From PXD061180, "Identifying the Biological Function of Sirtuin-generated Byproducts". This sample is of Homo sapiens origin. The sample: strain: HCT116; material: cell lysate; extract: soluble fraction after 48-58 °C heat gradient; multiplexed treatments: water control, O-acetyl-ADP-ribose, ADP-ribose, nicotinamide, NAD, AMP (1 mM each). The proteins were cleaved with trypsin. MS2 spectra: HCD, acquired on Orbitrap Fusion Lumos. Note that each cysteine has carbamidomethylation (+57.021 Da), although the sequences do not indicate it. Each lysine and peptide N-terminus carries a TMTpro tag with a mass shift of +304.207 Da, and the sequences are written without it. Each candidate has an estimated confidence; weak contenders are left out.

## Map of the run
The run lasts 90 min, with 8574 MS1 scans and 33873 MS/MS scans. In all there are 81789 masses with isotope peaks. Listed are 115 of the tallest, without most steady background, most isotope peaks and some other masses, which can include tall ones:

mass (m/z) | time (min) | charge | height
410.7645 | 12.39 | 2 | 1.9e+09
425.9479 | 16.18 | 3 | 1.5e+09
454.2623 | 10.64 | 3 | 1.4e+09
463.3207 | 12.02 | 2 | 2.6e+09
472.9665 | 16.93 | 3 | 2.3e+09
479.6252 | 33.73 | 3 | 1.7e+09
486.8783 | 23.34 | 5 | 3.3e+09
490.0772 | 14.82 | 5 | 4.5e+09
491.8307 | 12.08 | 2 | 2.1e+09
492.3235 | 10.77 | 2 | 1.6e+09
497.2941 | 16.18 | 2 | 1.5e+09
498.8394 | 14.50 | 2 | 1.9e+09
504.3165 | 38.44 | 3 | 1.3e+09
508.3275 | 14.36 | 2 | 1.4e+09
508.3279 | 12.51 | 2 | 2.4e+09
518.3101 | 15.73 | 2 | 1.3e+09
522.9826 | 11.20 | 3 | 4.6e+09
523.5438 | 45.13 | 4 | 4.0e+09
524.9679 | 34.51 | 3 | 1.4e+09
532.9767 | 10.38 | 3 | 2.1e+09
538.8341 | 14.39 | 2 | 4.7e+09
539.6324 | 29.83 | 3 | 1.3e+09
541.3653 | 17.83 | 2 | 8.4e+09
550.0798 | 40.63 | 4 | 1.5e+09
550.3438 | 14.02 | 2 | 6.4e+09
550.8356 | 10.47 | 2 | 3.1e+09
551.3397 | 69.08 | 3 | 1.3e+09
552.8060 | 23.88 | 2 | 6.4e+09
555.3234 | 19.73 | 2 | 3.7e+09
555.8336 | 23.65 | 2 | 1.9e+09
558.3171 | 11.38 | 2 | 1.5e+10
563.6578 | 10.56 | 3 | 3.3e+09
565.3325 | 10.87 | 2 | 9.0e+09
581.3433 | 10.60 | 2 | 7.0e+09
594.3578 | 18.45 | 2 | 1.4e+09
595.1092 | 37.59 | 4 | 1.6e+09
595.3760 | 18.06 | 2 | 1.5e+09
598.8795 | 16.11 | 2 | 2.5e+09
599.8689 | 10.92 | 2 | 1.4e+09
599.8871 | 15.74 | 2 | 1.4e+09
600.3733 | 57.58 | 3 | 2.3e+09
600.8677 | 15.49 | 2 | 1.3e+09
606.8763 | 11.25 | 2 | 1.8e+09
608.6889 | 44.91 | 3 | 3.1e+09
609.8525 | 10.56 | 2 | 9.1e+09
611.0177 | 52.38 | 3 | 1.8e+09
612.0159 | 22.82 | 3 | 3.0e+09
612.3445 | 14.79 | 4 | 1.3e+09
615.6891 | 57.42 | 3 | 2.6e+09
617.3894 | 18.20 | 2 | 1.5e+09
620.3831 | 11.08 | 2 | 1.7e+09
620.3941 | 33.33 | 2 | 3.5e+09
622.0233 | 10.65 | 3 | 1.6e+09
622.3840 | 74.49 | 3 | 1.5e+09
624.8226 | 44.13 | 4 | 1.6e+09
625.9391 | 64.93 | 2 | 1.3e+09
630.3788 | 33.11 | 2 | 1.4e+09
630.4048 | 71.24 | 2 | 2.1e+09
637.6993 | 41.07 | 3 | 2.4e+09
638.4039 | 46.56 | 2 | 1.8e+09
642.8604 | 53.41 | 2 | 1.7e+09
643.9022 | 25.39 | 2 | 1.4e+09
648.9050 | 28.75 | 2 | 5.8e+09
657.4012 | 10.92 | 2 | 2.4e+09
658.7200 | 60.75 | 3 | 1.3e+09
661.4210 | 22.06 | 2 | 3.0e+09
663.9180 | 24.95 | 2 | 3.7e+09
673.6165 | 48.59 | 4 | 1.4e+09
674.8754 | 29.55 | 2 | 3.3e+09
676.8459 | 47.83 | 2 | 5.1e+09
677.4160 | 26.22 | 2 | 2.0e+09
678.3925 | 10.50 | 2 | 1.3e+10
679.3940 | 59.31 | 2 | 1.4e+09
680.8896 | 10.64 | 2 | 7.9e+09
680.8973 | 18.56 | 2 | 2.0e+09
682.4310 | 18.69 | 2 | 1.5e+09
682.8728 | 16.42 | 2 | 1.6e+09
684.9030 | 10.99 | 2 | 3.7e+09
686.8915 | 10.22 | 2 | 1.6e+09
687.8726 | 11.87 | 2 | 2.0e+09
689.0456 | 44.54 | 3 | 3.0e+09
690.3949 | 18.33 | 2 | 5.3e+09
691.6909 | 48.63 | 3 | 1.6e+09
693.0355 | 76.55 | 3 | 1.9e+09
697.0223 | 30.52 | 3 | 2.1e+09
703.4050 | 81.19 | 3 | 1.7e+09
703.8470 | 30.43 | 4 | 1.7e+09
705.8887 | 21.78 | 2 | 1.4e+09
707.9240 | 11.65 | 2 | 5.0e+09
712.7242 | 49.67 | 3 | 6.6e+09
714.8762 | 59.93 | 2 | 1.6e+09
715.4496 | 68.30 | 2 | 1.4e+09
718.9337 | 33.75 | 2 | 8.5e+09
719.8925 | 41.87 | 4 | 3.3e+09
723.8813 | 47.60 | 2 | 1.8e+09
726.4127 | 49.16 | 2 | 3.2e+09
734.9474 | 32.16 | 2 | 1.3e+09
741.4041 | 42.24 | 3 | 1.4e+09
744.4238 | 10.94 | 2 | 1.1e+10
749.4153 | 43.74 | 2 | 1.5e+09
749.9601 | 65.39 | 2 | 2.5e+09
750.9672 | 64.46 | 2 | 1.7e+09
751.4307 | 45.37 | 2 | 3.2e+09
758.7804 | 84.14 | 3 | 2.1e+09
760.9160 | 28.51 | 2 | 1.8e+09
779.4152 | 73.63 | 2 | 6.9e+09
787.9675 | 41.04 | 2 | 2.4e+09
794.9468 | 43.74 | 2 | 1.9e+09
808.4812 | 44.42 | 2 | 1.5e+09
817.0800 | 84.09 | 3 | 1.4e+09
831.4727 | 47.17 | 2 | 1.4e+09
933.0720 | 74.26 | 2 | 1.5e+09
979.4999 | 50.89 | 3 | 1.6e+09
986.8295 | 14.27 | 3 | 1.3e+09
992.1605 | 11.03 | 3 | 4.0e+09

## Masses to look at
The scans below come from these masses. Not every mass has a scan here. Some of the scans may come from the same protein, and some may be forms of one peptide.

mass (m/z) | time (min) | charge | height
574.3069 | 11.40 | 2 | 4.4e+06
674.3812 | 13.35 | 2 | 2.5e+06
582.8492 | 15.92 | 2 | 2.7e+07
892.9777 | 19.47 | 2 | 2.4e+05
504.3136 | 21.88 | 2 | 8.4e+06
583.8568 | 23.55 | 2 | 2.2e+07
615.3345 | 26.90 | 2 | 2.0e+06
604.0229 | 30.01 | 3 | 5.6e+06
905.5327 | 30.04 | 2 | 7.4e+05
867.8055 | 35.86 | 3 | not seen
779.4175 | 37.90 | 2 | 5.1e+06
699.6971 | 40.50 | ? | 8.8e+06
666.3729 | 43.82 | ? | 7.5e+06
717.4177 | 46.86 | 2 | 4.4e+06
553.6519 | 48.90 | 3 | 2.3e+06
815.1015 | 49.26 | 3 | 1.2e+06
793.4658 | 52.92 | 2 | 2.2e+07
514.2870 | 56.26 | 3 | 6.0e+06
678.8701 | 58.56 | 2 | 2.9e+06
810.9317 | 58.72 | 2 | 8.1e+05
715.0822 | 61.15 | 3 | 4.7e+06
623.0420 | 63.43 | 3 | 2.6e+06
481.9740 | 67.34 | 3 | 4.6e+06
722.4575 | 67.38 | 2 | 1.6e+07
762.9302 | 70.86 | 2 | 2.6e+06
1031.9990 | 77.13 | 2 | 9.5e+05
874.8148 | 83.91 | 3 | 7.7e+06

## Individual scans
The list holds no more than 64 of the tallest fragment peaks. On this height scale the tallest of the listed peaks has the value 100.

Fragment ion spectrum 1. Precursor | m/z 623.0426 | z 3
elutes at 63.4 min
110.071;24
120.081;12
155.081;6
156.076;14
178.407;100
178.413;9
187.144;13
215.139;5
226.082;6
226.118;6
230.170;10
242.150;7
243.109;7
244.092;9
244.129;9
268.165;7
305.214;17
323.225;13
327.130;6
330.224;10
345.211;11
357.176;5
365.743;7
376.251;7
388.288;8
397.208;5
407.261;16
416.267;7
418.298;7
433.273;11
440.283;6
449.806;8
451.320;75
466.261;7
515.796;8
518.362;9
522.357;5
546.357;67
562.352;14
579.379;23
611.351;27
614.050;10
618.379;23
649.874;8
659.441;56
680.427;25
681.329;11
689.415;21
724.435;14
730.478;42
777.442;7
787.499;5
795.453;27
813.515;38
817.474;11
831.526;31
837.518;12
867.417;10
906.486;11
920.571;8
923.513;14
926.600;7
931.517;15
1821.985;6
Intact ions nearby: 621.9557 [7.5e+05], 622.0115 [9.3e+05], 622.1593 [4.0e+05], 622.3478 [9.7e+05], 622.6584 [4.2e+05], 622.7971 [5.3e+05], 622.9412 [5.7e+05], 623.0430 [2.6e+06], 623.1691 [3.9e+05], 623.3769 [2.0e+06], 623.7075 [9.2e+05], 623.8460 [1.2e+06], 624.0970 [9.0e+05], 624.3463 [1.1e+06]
What each peak is: int TL-CO 187.144; int TL 215.139; int LQ 242.150; int QD 244.092; whole tag 305.214; int LQD 357.176; b1 376.251; b2 433.273; y1 451.320; a3 518.362; b3 546.357; y2-NH3 562.352; y2 579.379; b4 659.441; y3 680.427; b5 730.478; y4-H2O 777.442; y4 795.453; b6-H2O 813.515; b6 831.526; y5-NH3 906.486; y5 923.513; b7-H2O 926.600
Proposed peptides:
1) AGLLATLQDTQK	99%

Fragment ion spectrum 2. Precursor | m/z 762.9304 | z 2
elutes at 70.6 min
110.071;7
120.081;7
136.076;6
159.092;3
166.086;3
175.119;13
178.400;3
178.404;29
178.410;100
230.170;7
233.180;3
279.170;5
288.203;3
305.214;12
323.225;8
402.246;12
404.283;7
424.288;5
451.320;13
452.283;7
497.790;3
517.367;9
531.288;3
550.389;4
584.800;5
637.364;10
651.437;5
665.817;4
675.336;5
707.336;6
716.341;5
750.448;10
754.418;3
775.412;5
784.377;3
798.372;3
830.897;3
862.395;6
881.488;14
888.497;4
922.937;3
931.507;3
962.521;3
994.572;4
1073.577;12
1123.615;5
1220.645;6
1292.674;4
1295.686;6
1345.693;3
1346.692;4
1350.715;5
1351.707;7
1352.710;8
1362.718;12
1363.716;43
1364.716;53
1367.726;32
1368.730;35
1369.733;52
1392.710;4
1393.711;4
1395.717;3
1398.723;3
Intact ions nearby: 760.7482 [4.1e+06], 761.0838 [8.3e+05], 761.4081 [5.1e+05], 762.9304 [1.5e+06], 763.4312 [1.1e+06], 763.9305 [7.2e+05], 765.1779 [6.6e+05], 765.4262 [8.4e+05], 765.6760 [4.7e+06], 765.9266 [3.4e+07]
What each peak is: imm. F 120.081; y1 175.119; y2 288.203; whole tag 305.214; y3 402.246; a1 424.288; b1 452.283; y4 531.288; b3 637.364; b4 750.448; precursor-NH3 2+ 754.418; y6 775.412; b5 881.488; y7 888.497; b6 994.572; y9 1073.577; b7 1123.615
Proposed peptides:
1) FGQIMIENLR	99%

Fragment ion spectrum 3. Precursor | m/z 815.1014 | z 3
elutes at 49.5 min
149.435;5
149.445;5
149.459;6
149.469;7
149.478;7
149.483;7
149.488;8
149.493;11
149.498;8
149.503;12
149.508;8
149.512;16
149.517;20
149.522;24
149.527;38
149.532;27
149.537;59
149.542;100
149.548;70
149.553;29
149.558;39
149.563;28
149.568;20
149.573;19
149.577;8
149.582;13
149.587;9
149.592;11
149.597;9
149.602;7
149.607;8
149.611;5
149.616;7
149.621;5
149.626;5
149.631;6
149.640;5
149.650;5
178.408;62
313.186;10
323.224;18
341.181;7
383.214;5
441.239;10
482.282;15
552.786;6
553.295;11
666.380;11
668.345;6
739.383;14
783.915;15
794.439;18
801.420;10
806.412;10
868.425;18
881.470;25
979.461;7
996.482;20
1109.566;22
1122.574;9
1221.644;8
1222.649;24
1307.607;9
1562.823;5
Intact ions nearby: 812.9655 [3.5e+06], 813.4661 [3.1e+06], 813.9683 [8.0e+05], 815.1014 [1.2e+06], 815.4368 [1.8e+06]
What each peak is: int PSGV 341.181; y3 383.214; y4 482.282; b2 553.295; b3 666.380; y6 668.345; y7 739.383; b4 794.439; y8 868.425; b5 881.470; y9-NH3 979.461; y9 996.482; y10 1109.566; b8 1122.574; b9 1221.644; y11 1222.649; y15 1562.823
Proposed peptides:
1) TM(ox)IQSPSGVILQEAADVHAR	99%

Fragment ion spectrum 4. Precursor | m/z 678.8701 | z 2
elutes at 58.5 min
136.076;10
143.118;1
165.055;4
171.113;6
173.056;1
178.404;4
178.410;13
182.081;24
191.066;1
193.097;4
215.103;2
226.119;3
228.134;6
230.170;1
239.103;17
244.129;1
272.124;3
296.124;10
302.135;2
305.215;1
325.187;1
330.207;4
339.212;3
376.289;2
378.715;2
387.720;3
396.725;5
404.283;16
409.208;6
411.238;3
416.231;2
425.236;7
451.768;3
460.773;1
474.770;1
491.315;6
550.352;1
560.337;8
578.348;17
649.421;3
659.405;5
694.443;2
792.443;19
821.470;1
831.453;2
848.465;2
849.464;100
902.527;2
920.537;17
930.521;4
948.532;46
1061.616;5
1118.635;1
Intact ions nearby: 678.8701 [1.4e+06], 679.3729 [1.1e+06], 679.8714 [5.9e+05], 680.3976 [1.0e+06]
What each peak is: imm. Y 136.076; int LG-CO 143.118; int LG 171.113; int DG 173.056; y1 182.081; int VD 215.103; int LGG 228.134; y2 239.103; int VDG 272.124; y3 296.124; int SVD 302.135; whole tag 305.215; a1 376.289; b1 404.283; y4 409.208; b2 491.315; a3 550.352; b3-H2O 560.337; b3 578.348; b4-H2O 659.405; b5 792.443; a6 821.470; b6-H2O 831.453; b6 849.464; a7 920.537; b7-H2O 930.521; b7 948.532; b8 1061.616; b9 1118.635
Proposed peptides:
1) VSSVDGVLGGY	99%

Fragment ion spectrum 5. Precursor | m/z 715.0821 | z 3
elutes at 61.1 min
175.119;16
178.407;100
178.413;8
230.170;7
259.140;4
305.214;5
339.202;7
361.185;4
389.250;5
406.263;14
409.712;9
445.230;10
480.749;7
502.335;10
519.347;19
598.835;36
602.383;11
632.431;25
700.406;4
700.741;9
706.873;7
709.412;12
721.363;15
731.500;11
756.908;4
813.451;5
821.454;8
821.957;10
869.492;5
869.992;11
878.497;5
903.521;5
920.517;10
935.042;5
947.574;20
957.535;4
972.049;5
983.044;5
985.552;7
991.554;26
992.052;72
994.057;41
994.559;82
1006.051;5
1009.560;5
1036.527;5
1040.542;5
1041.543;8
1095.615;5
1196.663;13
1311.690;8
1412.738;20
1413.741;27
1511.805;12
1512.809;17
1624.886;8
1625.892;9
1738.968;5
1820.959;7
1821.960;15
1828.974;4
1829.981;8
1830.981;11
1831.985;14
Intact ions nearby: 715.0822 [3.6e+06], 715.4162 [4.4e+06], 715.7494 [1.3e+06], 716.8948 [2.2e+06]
What each peak is: none made
Proposed peptides: unknown

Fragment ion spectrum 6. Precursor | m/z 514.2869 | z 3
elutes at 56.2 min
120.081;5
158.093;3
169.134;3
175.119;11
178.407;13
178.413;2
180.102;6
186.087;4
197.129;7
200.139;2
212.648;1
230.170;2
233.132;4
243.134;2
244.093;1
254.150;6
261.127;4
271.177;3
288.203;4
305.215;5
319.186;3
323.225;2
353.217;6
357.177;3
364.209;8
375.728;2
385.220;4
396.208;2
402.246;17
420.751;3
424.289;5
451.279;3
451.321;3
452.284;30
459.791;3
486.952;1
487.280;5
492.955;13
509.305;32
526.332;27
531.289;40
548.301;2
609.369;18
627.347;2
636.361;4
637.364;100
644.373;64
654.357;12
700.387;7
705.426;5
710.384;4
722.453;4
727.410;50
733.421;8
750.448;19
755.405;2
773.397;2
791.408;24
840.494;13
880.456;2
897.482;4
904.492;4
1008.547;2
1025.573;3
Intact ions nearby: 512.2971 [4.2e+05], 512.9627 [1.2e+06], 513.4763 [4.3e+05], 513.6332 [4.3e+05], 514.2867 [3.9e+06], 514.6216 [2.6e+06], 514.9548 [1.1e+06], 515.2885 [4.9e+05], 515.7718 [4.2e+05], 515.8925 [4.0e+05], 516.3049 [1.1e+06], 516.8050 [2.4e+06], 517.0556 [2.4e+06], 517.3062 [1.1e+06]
Relative to scan 2, the neutral mass is about 15.99 Da heavier. The peaks in common include scan 2's b1, b3, b4, y1, y2, y3 and y4. Shifted by that mass: scan 2's b5 to 897.482, y6 to 791.408, y7 to 904.492.
What each peak is: imm. F 120.081; y1-NH3 158.093; y1 175.119; int GQ 186.087; int IM(ox)-CO 233.132; int IE 243.134; int EN 244.093; int IM(ox) 261.127; y2-NH3 271.177; y2 288.203; whole tag 305.215; int IEN 357.177; y6-CH4SO 2+ 364.209; y3-NH3 385.220; y6 2+ 396.208; y3 402.246; a1 424.289; b1 452.284; precursor-CH4SO 3+ 492.955; b2 509.305; y4 531.289; a3 609.369; y5-NH3 627.347; b3 637.364; y5 644.373; a4 722.453; y6-CH4SO 727.410; b4-NH3 733.421; b4 750.448; y6-H2O 773.397; y6 791.408; y7-CH4SO 840.494; b5-NH3 880.456; b5 897.482; y7 904.492; y9-CH4SO 1025.573
Proposed peptides:
1) FGQIM(ox)IENLR	99%

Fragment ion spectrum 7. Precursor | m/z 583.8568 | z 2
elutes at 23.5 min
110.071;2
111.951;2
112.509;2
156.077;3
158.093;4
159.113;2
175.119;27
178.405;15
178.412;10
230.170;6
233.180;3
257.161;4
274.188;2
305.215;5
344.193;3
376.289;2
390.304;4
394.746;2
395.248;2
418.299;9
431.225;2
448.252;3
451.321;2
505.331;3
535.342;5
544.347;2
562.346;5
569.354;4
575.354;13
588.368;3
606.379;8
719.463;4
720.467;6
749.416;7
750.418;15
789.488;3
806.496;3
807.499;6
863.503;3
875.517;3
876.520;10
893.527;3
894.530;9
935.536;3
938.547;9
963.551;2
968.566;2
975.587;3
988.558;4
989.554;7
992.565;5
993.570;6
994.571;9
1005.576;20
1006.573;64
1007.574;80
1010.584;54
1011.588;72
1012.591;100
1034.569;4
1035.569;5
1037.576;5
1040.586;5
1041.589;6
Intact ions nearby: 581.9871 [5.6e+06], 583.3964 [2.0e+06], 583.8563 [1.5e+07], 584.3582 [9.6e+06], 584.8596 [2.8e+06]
What each peak is: y1-NH3 158.093; y1 175.119; y2-NH3 257.161; y2 274.188; whole tag 305.215; y3-NH3 344.193; a1 390.304; b1 418.299; y4-NH3 431.225; y4 448.252; b2 505.331; b3-H2O 588.368; b3 606.379; b4 719.463; y7 749.416; b5 806.496; b6-H2O 875.517; b6 893.527
Proposed peptides:
1) ISTISSVR	99%

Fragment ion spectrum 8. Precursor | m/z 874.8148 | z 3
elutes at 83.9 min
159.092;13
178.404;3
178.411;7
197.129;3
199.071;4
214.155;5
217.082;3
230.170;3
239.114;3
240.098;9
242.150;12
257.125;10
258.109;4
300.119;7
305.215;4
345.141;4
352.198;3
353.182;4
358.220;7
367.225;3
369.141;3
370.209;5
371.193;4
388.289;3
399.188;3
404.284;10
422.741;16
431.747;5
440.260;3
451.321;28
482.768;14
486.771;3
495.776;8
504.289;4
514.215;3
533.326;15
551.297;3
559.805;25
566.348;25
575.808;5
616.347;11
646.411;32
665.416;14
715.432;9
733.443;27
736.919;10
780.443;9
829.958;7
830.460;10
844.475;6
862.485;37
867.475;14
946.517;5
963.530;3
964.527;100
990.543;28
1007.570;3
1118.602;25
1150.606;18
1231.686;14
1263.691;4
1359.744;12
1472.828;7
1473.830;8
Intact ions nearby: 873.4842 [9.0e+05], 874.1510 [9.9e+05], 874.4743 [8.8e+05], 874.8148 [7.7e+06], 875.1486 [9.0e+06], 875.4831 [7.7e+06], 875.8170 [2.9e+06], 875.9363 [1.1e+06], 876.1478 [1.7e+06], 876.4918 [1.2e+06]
What each peak is: imm. W 159.092; int SE-H2O 199.071; int QL-CO 214.155; int SE 217.082; int EQ-H2O 240.098; int QL 242.150; int QQ 257.125; int EQ 258.109; int PSD 300.119; whole tag 305.215; int SEQ 345.141; int QQL 370.209; int PSDV 399.188; b1 404.284; y1 451.321; y6 2+ 482.768; int PSDVD 514.215; b2 533.326; y2 566.348; y7 2+ 575.808; b3 646.411; y3 665.416; b4-H2O 715.432; b4 733.443; y4 780.443; b5-H2O 844.475; b5 862.485; y5 867.475; y6-H2O 946.517; y6 964.527; b6 990.543; b7 1118.602; y7 1150.606; b8 1231.686; y8 1263.691; b9 1359.744; b10 1472.828; b10 isotope 1473.830
Proposed peptides:
1) VELSEQQLQLWPSDVDK	99%

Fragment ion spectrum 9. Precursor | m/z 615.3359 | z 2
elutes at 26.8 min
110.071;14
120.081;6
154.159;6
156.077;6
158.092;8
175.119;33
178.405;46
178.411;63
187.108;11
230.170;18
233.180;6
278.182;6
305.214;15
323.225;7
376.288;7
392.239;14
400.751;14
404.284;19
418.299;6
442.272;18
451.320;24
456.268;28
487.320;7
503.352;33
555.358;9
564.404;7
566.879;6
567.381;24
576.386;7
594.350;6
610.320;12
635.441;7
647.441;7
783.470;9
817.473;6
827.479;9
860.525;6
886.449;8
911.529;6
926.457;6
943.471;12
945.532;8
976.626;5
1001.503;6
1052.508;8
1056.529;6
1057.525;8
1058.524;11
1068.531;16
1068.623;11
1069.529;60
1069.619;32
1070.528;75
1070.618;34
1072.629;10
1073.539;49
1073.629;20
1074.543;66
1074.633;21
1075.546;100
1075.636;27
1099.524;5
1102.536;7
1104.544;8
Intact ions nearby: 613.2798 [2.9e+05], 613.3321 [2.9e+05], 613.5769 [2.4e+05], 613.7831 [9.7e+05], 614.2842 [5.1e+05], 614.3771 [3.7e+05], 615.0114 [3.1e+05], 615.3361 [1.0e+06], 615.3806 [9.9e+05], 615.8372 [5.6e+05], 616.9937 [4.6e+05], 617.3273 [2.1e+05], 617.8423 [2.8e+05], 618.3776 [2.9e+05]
What each peak is: imm. F 120.081; y1-NH3 158.092; y1 175.119; whole tag 305.214; b1 392.239; b3 610.320
Proposed peptides:
1) SMSFQGIR	90%

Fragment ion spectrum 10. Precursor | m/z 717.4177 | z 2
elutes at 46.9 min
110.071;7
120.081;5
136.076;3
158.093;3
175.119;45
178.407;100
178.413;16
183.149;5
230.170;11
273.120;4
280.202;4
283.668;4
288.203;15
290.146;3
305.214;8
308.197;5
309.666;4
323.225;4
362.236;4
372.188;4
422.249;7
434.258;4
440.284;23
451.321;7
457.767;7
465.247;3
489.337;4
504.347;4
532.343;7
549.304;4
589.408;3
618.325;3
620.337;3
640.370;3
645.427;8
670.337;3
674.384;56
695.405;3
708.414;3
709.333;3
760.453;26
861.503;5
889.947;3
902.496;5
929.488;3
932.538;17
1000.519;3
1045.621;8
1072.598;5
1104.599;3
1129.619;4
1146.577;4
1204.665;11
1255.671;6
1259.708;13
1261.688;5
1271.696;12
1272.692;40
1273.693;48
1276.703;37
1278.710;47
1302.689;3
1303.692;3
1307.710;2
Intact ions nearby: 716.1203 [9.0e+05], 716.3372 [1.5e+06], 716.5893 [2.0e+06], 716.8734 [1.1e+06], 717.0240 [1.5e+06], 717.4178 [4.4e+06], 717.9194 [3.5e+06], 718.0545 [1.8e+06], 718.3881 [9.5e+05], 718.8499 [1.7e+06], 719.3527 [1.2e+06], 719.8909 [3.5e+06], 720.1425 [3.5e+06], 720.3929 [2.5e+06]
What each peak is: y1-NH3 158.093; y1 175.119; y2-NH3 273.120; y2 290.146; whole tag 305.214; b1 362.236; y3-NH3 372.188; a3 504.347; b3 532.343; b4 645.427; y6 674.384; precursor-H2O 2+ 708.414; b5 760.453; b6 861.503; y8 902.496; b7 932.538; b8 1045.621; y10 1072.598; b10 1259.708
Proposed peptides:
1) GGILDTAIVDR	99%

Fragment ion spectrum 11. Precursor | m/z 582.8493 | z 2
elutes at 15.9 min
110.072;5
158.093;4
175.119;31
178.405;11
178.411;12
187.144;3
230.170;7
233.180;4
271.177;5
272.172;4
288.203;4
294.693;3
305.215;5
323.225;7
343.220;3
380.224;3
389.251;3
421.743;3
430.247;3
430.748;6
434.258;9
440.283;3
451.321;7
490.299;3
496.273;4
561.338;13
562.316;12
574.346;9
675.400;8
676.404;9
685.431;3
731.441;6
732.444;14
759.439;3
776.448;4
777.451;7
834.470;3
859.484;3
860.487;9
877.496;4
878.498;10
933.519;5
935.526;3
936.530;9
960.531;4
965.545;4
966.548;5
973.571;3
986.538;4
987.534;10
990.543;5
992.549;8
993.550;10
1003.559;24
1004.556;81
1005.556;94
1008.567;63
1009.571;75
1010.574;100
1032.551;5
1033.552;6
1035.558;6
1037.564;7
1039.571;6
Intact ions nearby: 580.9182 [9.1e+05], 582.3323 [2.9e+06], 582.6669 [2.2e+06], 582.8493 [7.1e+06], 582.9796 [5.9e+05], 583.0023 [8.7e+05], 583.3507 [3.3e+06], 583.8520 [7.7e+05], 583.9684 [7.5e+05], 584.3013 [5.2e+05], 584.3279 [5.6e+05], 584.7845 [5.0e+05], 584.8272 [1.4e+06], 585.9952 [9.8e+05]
What each peak is: y1-NH3 158.093; y1 175.119; y2-NH3 271.177; y2 288.203; whole tag 305.215; y3 389.251; b1 434.258; y4 490.299; b2 562.316; b3 675.400; y6 731.441; b4 776.448; b5-H2O 859.484; b5 877.496
Proposed peptides:
1) EQITTLR	90%

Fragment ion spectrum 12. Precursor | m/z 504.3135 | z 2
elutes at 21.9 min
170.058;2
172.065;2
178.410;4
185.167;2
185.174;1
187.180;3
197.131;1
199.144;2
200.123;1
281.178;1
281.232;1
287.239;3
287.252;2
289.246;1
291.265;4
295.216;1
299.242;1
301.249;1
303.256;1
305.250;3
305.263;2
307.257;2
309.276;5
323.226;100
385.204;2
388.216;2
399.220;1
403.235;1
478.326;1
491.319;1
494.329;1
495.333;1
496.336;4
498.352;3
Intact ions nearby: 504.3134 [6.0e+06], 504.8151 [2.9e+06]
What each peak is: none made
Proposed peptides: no peptide assigned

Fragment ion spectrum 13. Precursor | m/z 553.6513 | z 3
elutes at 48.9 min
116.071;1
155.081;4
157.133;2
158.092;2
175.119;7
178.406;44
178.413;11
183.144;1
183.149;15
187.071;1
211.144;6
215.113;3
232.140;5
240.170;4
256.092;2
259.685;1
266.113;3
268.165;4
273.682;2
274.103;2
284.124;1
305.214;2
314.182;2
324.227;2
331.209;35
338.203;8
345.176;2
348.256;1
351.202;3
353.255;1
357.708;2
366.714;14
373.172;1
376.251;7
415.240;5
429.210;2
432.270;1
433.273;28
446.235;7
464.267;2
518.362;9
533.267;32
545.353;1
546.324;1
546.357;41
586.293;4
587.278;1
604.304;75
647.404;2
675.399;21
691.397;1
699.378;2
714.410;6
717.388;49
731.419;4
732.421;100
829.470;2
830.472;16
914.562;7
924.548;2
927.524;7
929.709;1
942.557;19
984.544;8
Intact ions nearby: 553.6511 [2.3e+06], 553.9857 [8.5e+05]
What each peak is: int GP 155.081; y1-NH3 158.092; y1 175.119; int PL-CO 183.149; int EG 187.071; int PL 211.144; y2-NH3 215.113; y2 232.140; int ASD-H2O 256.092; int EGP-H2O 266.113; int GPL 268.165; int ASD 274.103; int EGP 284.124; whole tag 305.214; y3-NH3 314.182; int PLL 324.227; y3 331.209; a1 348.256; int ASDV 373.172; b1 376.251; y4-NH3 429.210; b2 433.273; y4 446.235; y9 2+ 464.267; a3 518.362; y5 533.267; b3 546.357; y6-H2O 586.293; y6-NH3 587.278; y6 604.304; a4 647.404; b4 675.399; y7-H2O 699.378; b5-H2O 714.410; y7 717.388; b5 732.421; b6 829.470; y8 830.472; a7 914.562; b7-H2O 924.548; y9 927.524; b7 942.557; y10 984.544
Proposed peptides:
1) AGIEGPLLASDVGR	99%

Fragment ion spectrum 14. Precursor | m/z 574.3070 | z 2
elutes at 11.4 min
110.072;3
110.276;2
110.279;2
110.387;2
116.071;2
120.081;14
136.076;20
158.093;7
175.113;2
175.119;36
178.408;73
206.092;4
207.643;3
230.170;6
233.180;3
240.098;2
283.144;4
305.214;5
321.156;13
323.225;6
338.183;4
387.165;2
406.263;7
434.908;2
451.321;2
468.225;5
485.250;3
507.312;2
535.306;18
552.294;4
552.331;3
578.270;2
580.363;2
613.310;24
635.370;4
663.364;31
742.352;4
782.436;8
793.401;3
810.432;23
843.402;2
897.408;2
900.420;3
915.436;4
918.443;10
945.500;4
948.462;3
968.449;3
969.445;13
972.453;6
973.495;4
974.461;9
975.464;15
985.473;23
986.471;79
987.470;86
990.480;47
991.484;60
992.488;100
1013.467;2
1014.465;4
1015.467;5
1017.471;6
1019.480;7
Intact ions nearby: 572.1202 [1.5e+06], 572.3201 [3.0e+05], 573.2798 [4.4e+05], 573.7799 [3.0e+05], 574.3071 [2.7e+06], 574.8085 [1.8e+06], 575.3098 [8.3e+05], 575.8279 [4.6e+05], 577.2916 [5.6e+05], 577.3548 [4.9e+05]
What each peak is: imm. F 120.081; imm. Y 136.076; y1-NH3 158.093; y1 175.119; whole tag 305.214; y2-NH3 321.156; y2 338.183; b1 406.263; y3-NH3 468.225; y3 485.250; a2 507.312; b2 535.306; y5 613.310; a4 635.370; b4 663.364; y6 742.352; a5 782.436; b5 810.432; a6 945.500; b6 973.495
Proposed peptides:
1) TEGAFYR	95%

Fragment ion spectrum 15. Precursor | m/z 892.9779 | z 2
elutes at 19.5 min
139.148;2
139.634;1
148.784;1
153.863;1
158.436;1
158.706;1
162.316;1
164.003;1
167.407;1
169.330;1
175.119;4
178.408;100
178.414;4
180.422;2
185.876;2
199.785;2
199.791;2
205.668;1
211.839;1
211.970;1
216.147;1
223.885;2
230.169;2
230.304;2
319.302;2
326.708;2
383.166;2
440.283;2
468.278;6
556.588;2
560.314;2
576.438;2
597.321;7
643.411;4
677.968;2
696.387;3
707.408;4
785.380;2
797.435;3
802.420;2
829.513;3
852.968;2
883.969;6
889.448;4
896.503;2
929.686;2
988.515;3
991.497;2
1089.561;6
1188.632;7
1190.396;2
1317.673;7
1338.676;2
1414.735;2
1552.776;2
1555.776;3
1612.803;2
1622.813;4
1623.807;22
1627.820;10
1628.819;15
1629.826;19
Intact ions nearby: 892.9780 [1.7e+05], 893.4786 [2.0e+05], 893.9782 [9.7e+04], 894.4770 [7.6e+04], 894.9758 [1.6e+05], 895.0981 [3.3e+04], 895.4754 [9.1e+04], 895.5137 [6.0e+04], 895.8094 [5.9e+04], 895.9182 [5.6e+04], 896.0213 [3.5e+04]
What each peak is: y1 175.119; a1 440.283; b1 468.278; y5 560.314; b2 597.321; b3 696.387; b4 797.435; y7 802.420; precursor-H2O 2+ 883.969; y8 889.448; b5 896.503; y9 988.515; y10 1089.561; y11 1188.632; y12 1317.673
Proposed peptides:
1) YEVTVSNQGQSLR	99%

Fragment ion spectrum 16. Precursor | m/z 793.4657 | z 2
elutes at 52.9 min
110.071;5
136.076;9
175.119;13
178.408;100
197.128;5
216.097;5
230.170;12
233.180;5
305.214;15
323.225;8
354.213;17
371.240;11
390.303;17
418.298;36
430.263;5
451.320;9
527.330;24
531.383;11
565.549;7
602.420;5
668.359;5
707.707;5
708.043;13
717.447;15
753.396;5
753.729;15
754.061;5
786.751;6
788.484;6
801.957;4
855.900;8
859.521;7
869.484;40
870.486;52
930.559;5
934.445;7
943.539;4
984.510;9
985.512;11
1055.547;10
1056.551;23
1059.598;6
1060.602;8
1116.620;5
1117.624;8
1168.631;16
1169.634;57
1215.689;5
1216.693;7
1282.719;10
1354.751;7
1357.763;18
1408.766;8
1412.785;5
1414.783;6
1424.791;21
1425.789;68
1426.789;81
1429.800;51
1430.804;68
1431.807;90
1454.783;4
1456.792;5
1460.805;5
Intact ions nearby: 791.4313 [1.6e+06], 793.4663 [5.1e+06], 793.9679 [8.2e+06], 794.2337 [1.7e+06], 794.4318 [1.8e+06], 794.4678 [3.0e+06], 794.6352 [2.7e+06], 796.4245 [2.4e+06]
What each peak is: y1 175.119; whole tag 305.214; y3-NH3 354.213; y3 371.240; a1 390.303; b1 418.298; y5 527.330; b2 531.383; b3 602.420; b4 717.447; b5 788.484; b6 859.521; y9 869.484; b7 930.559; y10 984.510; y11 1055.547; b8 1059.598; b8 isotope 1060.602; b9 1116.620; y12 1168.631; b10 1215.689
Proposed peptides:
1) ILADAAAEGVPVR	99%

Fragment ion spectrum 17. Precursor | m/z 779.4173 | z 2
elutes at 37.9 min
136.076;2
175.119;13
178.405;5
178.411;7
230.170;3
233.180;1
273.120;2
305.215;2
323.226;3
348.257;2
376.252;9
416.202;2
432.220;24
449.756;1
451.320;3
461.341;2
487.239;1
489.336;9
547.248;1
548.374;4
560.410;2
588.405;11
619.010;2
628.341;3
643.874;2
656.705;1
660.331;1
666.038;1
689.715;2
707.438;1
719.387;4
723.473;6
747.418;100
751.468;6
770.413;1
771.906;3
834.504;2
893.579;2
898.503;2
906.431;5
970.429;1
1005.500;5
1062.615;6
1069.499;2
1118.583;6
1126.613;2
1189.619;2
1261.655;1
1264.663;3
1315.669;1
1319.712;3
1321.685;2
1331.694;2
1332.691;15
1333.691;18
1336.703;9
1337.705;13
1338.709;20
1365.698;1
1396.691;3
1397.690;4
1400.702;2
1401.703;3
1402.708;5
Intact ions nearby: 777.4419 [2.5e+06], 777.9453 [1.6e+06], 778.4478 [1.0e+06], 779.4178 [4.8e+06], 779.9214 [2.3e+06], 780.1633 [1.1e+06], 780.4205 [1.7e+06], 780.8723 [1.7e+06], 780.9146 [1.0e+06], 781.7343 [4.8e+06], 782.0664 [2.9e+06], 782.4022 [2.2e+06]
What each peak is: imm. Y 136.076; y1 175.119; y2-NH3 273.120; whole tag 305.215; a1 348.257; b1 376.252; y4 432.220; a2 461.341; b2 489.336; y5 547.248; a3 560.410; b3 588.405; y6 660.331; a4 723.473; precursor-CH4SO 2+ 747.418; b4 751.468; precursor-H2O 2+ 770.413; b5-CH4SO 834.504; b5 898.503; y8-CH4SO 906.431; y8 970.429; y9-CH4SO 1005.500; b7-CH4SO 1062.615; y9 1069.499; y10-CH4SO 1118.583; b7 1126.613; b10-CH4SO 1319.712; b10-H2O 1365.698
Proposed peptides:
1) AIVYM(ox)IDAADR	99%

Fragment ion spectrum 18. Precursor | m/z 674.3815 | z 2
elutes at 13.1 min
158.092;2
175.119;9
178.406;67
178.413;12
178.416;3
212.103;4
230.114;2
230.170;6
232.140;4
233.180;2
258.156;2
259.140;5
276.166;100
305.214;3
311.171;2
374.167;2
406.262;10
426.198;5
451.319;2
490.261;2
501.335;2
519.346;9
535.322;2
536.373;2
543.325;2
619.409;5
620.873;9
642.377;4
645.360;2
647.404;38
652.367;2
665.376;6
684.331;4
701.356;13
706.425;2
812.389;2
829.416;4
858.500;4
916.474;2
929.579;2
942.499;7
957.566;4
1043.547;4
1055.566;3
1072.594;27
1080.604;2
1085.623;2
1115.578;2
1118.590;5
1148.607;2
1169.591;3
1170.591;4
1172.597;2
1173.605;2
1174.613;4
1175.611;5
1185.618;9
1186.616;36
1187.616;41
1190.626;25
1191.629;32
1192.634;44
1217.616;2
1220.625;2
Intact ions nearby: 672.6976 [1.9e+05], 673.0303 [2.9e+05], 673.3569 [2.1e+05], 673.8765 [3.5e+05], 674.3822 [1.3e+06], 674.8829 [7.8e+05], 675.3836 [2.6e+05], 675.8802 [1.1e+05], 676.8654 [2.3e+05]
What each peak is: y1-NH3 158.092; y1 175.119; int PN 212.103; y2-H2O 258.156; y2-NH3 259.140; y2 276.166; whole tag 305.214; int PNV 311.171; y3-NH3 374.167; b1 406.262; int PNVD 426.198; y4 490.261; b2-H2O 501.335; b2 519.346; a3 619.409; b3 647.404; precursor-H2O 2+ 665.376; y6-NH3 684.331; y6 701.356; y7-NH3 812.389; y7 829.416; b5 858.500; a6 929.579; y8 942.499; b6 957.566; b7-NH3 1055.566; b7 1072.594
Proposed peptides:
1) TLQPNVDTR	99%

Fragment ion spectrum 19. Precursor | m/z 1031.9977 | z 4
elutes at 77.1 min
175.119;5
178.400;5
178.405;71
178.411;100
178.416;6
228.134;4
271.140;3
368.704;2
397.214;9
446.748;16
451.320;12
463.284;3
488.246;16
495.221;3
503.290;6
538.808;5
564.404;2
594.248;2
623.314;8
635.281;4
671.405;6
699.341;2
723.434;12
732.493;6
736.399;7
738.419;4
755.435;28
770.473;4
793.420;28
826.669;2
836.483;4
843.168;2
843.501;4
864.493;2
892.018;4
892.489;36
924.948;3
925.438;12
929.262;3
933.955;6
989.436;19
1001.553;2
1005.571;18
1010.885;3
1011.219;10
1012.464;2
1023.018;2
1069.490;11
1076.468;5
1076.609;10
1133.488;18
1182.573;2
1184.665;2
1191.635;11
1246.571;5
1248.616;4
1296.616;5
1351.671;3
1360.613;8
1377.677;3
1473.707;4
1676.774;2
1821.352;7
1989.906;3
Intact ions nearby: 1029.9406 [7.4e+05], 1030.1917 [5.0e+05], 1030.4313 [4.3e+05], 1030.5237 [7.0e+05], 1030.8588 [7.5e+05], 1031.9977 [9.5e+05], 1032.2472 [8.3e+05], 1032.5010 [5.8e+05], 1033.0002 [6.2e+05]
What each peak is: y1 175.119; int GVA 228.134; int NGV 271.140; b2 463.284; y4 488.246; y8 2+ 495.221; b3 623.314; y5 635.281; y6-CH4SO 699.341; b4 736.399; b5 793.420; a6 864.493; b6 892.489; y8-CH4SO 925.438; y8 989.436; b7 1005.571; y9-CH4SO 1012.464; y10-CH4SO 1069.490; y9 1076.468; b8 1076.609; y10 1133.488; y11-CH4SO 1182.573; b9 1191.635; y11 1246.571; y12-CH4SO 1296.616; b10 1351.671; y12 1360.613; y13 1473.707
Proposed peptides:
1) SACLGVLADCGSSINGVAVGAADNSINLGSPEQM(ox)PSER at M+1	90%

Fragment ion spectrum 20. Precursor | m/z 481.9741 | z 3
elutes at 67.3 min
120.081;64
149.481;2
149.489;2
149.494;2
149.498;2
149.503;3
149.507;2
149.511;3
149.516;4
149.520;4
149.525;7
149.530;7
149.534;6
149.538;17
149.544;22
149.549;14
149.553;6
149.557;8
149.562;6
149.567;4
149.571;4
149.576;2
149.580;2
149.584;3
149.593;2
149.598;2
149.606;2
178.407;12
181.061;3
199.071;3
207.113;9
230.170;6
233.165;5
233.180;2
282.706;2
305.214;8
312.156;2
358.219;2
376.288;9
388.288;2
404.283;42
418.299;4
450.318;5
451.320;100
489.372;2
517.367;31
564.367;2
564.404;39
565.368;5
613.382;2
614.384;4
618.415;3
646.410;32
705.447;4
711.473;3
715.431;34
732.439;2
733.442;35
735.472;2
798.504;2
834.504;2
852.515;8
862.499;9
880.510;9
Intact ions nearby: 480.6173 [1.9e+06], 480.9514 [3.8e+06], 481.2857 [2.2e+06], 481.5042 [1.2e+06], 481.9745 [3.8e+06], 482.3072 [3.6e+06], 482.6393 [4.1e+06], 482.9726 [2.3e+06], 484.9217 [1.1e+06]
What each peak is: imm. F 120.081; y2 2+ 282.706; whole tag 305.214; a1 376.288; b1 404.283; y1 451.320; a2 489.372; b2 517.367; y2 564.404; a3 618.415; b3 646.410; a4 705.447; y3 711.473; b4-H2O 715.431; b4 733.442; y4 798.504; a5 852.515; b5-H2O 862.499; b5 880.510
Proposed peptides:
1) VIESFIK	95%

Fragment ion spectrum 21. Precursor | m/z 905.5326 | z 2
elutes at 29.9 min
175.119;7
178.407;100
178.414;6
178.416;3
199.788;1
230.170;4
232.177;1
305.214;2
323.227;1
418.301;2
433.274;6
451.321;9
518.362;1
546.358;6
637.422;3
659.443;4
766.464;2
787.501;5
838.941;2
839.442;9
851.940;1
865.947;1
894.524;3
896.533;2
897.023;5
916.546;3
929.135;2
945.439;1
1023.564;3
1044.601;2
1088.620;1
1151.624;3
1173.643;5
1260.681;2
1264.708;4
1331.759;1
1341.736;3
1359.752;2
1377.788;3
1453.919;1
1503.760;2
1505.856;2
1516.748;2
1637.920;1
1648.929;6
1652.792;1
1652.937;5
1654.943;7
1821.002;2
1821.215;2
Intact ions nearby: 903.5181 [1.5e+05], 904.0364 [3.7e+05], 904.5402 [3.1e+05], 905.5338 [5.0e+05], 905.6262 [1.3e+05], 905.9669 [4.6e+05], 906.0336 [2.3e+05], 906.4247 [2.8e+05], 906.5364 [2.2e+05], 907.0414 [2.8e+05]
What each peak is: whole tag 305.214; b1 433.274; y1 451.321; a2 518.362; b2 546.358; y3 637.422; b3 659.443; y4 766.464; b4 787.501; y5 894.524; precursor-H2O 2+ 896.533; precursor-NH3 2+ 897.023; b5 916.546; y6 1023.564; b6 1044.601; y7 1151.624; b7 1173.643; b8 1260.681; y8 1264.708; a9 1331.759; b9-H2O 1341.736; b9 1359.752; y9 1377.788
Proposed peptides:
1) QLLQEQESVK	99%

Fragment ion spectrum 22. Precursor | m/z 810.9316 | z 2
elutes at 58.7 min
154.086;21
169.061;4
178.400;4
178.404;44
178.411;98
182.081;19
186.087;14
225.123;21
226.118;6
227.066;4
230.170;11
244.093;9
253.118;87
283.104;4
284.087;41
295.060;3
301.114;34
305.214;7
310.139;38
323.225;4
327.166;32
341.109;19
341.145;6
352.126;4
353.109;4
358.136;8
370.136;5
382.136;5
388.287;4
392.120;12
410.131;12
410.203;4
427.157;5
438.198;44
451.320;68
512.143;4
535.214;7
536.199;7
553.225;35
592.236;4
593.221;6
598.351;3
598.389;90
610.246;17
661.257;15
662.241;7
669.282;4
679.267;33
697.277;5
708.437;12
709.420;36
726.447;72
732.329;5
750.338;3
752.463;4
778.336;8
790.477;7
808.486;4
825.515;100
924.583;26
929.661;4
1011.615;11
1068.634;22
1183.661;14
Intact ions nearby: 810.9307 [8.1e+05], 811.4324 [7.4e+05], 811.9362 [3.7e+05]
What each peak is: none made
Proposed peptides: none found

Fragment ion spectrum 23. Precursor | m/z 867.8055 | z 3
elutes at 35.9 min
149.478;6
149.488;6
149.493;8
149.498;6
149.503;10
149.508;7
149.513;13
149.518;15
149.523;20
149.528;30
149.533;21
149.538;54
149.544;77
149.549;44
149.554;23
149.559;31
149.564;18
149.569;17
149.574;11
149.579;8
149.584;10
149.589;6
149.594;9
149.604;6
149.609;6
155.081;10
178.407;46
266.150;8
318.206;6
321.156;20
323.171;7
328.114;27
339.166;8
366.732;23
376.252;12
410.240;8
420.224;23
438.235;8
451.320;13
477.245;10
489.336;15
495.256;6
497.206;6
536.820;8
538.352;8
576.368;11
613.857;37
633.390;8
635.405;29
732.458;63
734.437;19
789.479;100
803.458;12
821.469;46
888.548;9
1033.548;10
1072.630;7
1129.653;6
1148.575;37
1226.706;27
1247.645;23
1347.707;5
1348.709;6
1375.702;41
What each peak is: int PG 155.081; y3 2+ 318.206; int PDD 328.114; int PGPS 339.166; y4 2+ 366.732; b1 376.252; int PGPSV 438.235; y1 451.320; b2 489.336; int PGPSVG 495.256; y8 2+ 536.820; y2 538.352; b3 576.368; y10 2+ 613.857; b4 633.390; y3 635.405; y4 732.458; b5 734.437; y5 789.479; b6-H2O 803.458; b6 821.469; y6 888.548; b8 1033.548; y8 1072.630; y9 1129.653; b9 1148.575; y10 1226.706; b10 1247.645; a11 1347.707; a11 isotope 1348.709; b11 1375.702
Proposed peptides:
1) ALSGTSPDDVQPGPSVGPPSK	99%

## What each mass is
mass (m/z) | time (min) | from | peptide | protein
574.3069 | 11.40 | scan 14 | TEGAFYR | LMCD1
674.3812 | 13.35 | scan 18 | TLQPNVDTR | VPS25
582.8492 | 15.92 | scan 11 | EQITTLR | BICD2
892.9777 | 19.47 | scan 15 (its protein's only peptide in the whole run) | YEVTVSNQGQSLR | ITGA7 (rests on one peptide)
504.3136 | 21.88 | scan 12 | unlabelled | -
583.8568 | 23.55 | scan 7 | ISTISSVR | DSP
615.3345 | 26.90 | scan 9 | SMSFQGIR | DSP
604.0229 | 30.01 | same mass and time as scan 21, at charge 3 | QLLQEQESVK | DSP
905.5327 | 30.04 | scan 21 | QLLQEQESVK | DSP
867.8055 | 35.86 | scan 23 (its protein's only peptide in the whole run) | ALSGTSPDDVQPGPSVGPPSK | NOSIP (rests on one peptide)
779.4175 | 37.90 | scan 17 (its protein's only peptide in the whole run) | AIVYM(ox)IDAADR | ARL8B (rests on one peptide)
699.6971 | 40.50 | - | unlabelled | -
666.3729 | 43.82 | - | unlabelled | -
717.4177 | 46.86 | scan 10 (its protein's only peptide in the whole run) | GGILDTAIVDR | PAAF1 (rests on one peptide)
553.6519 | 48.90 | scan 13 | AGIEGPLLASDVGR | SON
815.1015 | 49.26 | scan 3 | TM(ox)IQSPSGVILQEAADVHAR | DSP
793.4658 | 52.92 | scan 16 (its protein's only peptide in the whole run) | ILADAAAEGVPVR | YIF1B (rests on one peptide)
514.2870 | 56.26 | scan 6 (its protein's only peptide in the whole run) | FGQIM(ox)IENLR | LCMT1 (rests on one peptide)
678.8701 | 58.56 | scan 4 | VSSVDGVLGGY | RB1
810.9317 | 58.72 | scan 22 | unlabelled | -
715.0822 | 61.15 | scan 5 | unlabelled | -
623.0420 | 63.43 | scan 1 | AGLLATLQDTQK | BICD2
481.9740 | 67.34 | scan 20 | VIESFIK | RB1
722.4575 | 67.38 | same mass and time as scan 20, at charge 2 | VIESFIK | RB1
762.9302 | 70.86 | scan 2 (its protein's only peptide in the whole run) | FGQIMIENLR | LCMT1 (rests on one peptide)
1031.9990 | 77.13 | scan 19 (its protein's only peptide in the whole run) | SACLGVLADCGSSINGVAVGAADNSINLGSPEQM(ox)PSER at M+1 | PAAF1 (rests on one peptide)
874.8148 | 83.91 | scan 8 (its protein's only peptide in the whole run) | VELSEQQLQLWPSDVDK | CNP (rests on one peptide)

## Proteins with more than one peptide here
- Scans 1 and 11: 2 peptides of Protein bicaudal D homolog 2 (BICD2, Q8TD16). These scans cover residues 360-371 and 688-694 of its 824 residues.
- Scans 3, 7, 9 and 21: 4 peptides of Desmoplakin (DSP, P15924). These scans cover residues 983-1002, 1667-1676, 2207-2214 and 2593-2600 of its 2871 residues.
- Scans 4 and 20: 2 peptides of Retinoblastoma-associated protein (RB1, P06400). These scans cover residues 81-91 and 531-537 of its 928 residues.
- Scans 10 and 19: 2 peptides of Proteasomal ATPase-associated factor 1 (PAAF1, Q9BRP4). These scans cover residues 177-187 and 208-245 of its 392 residues.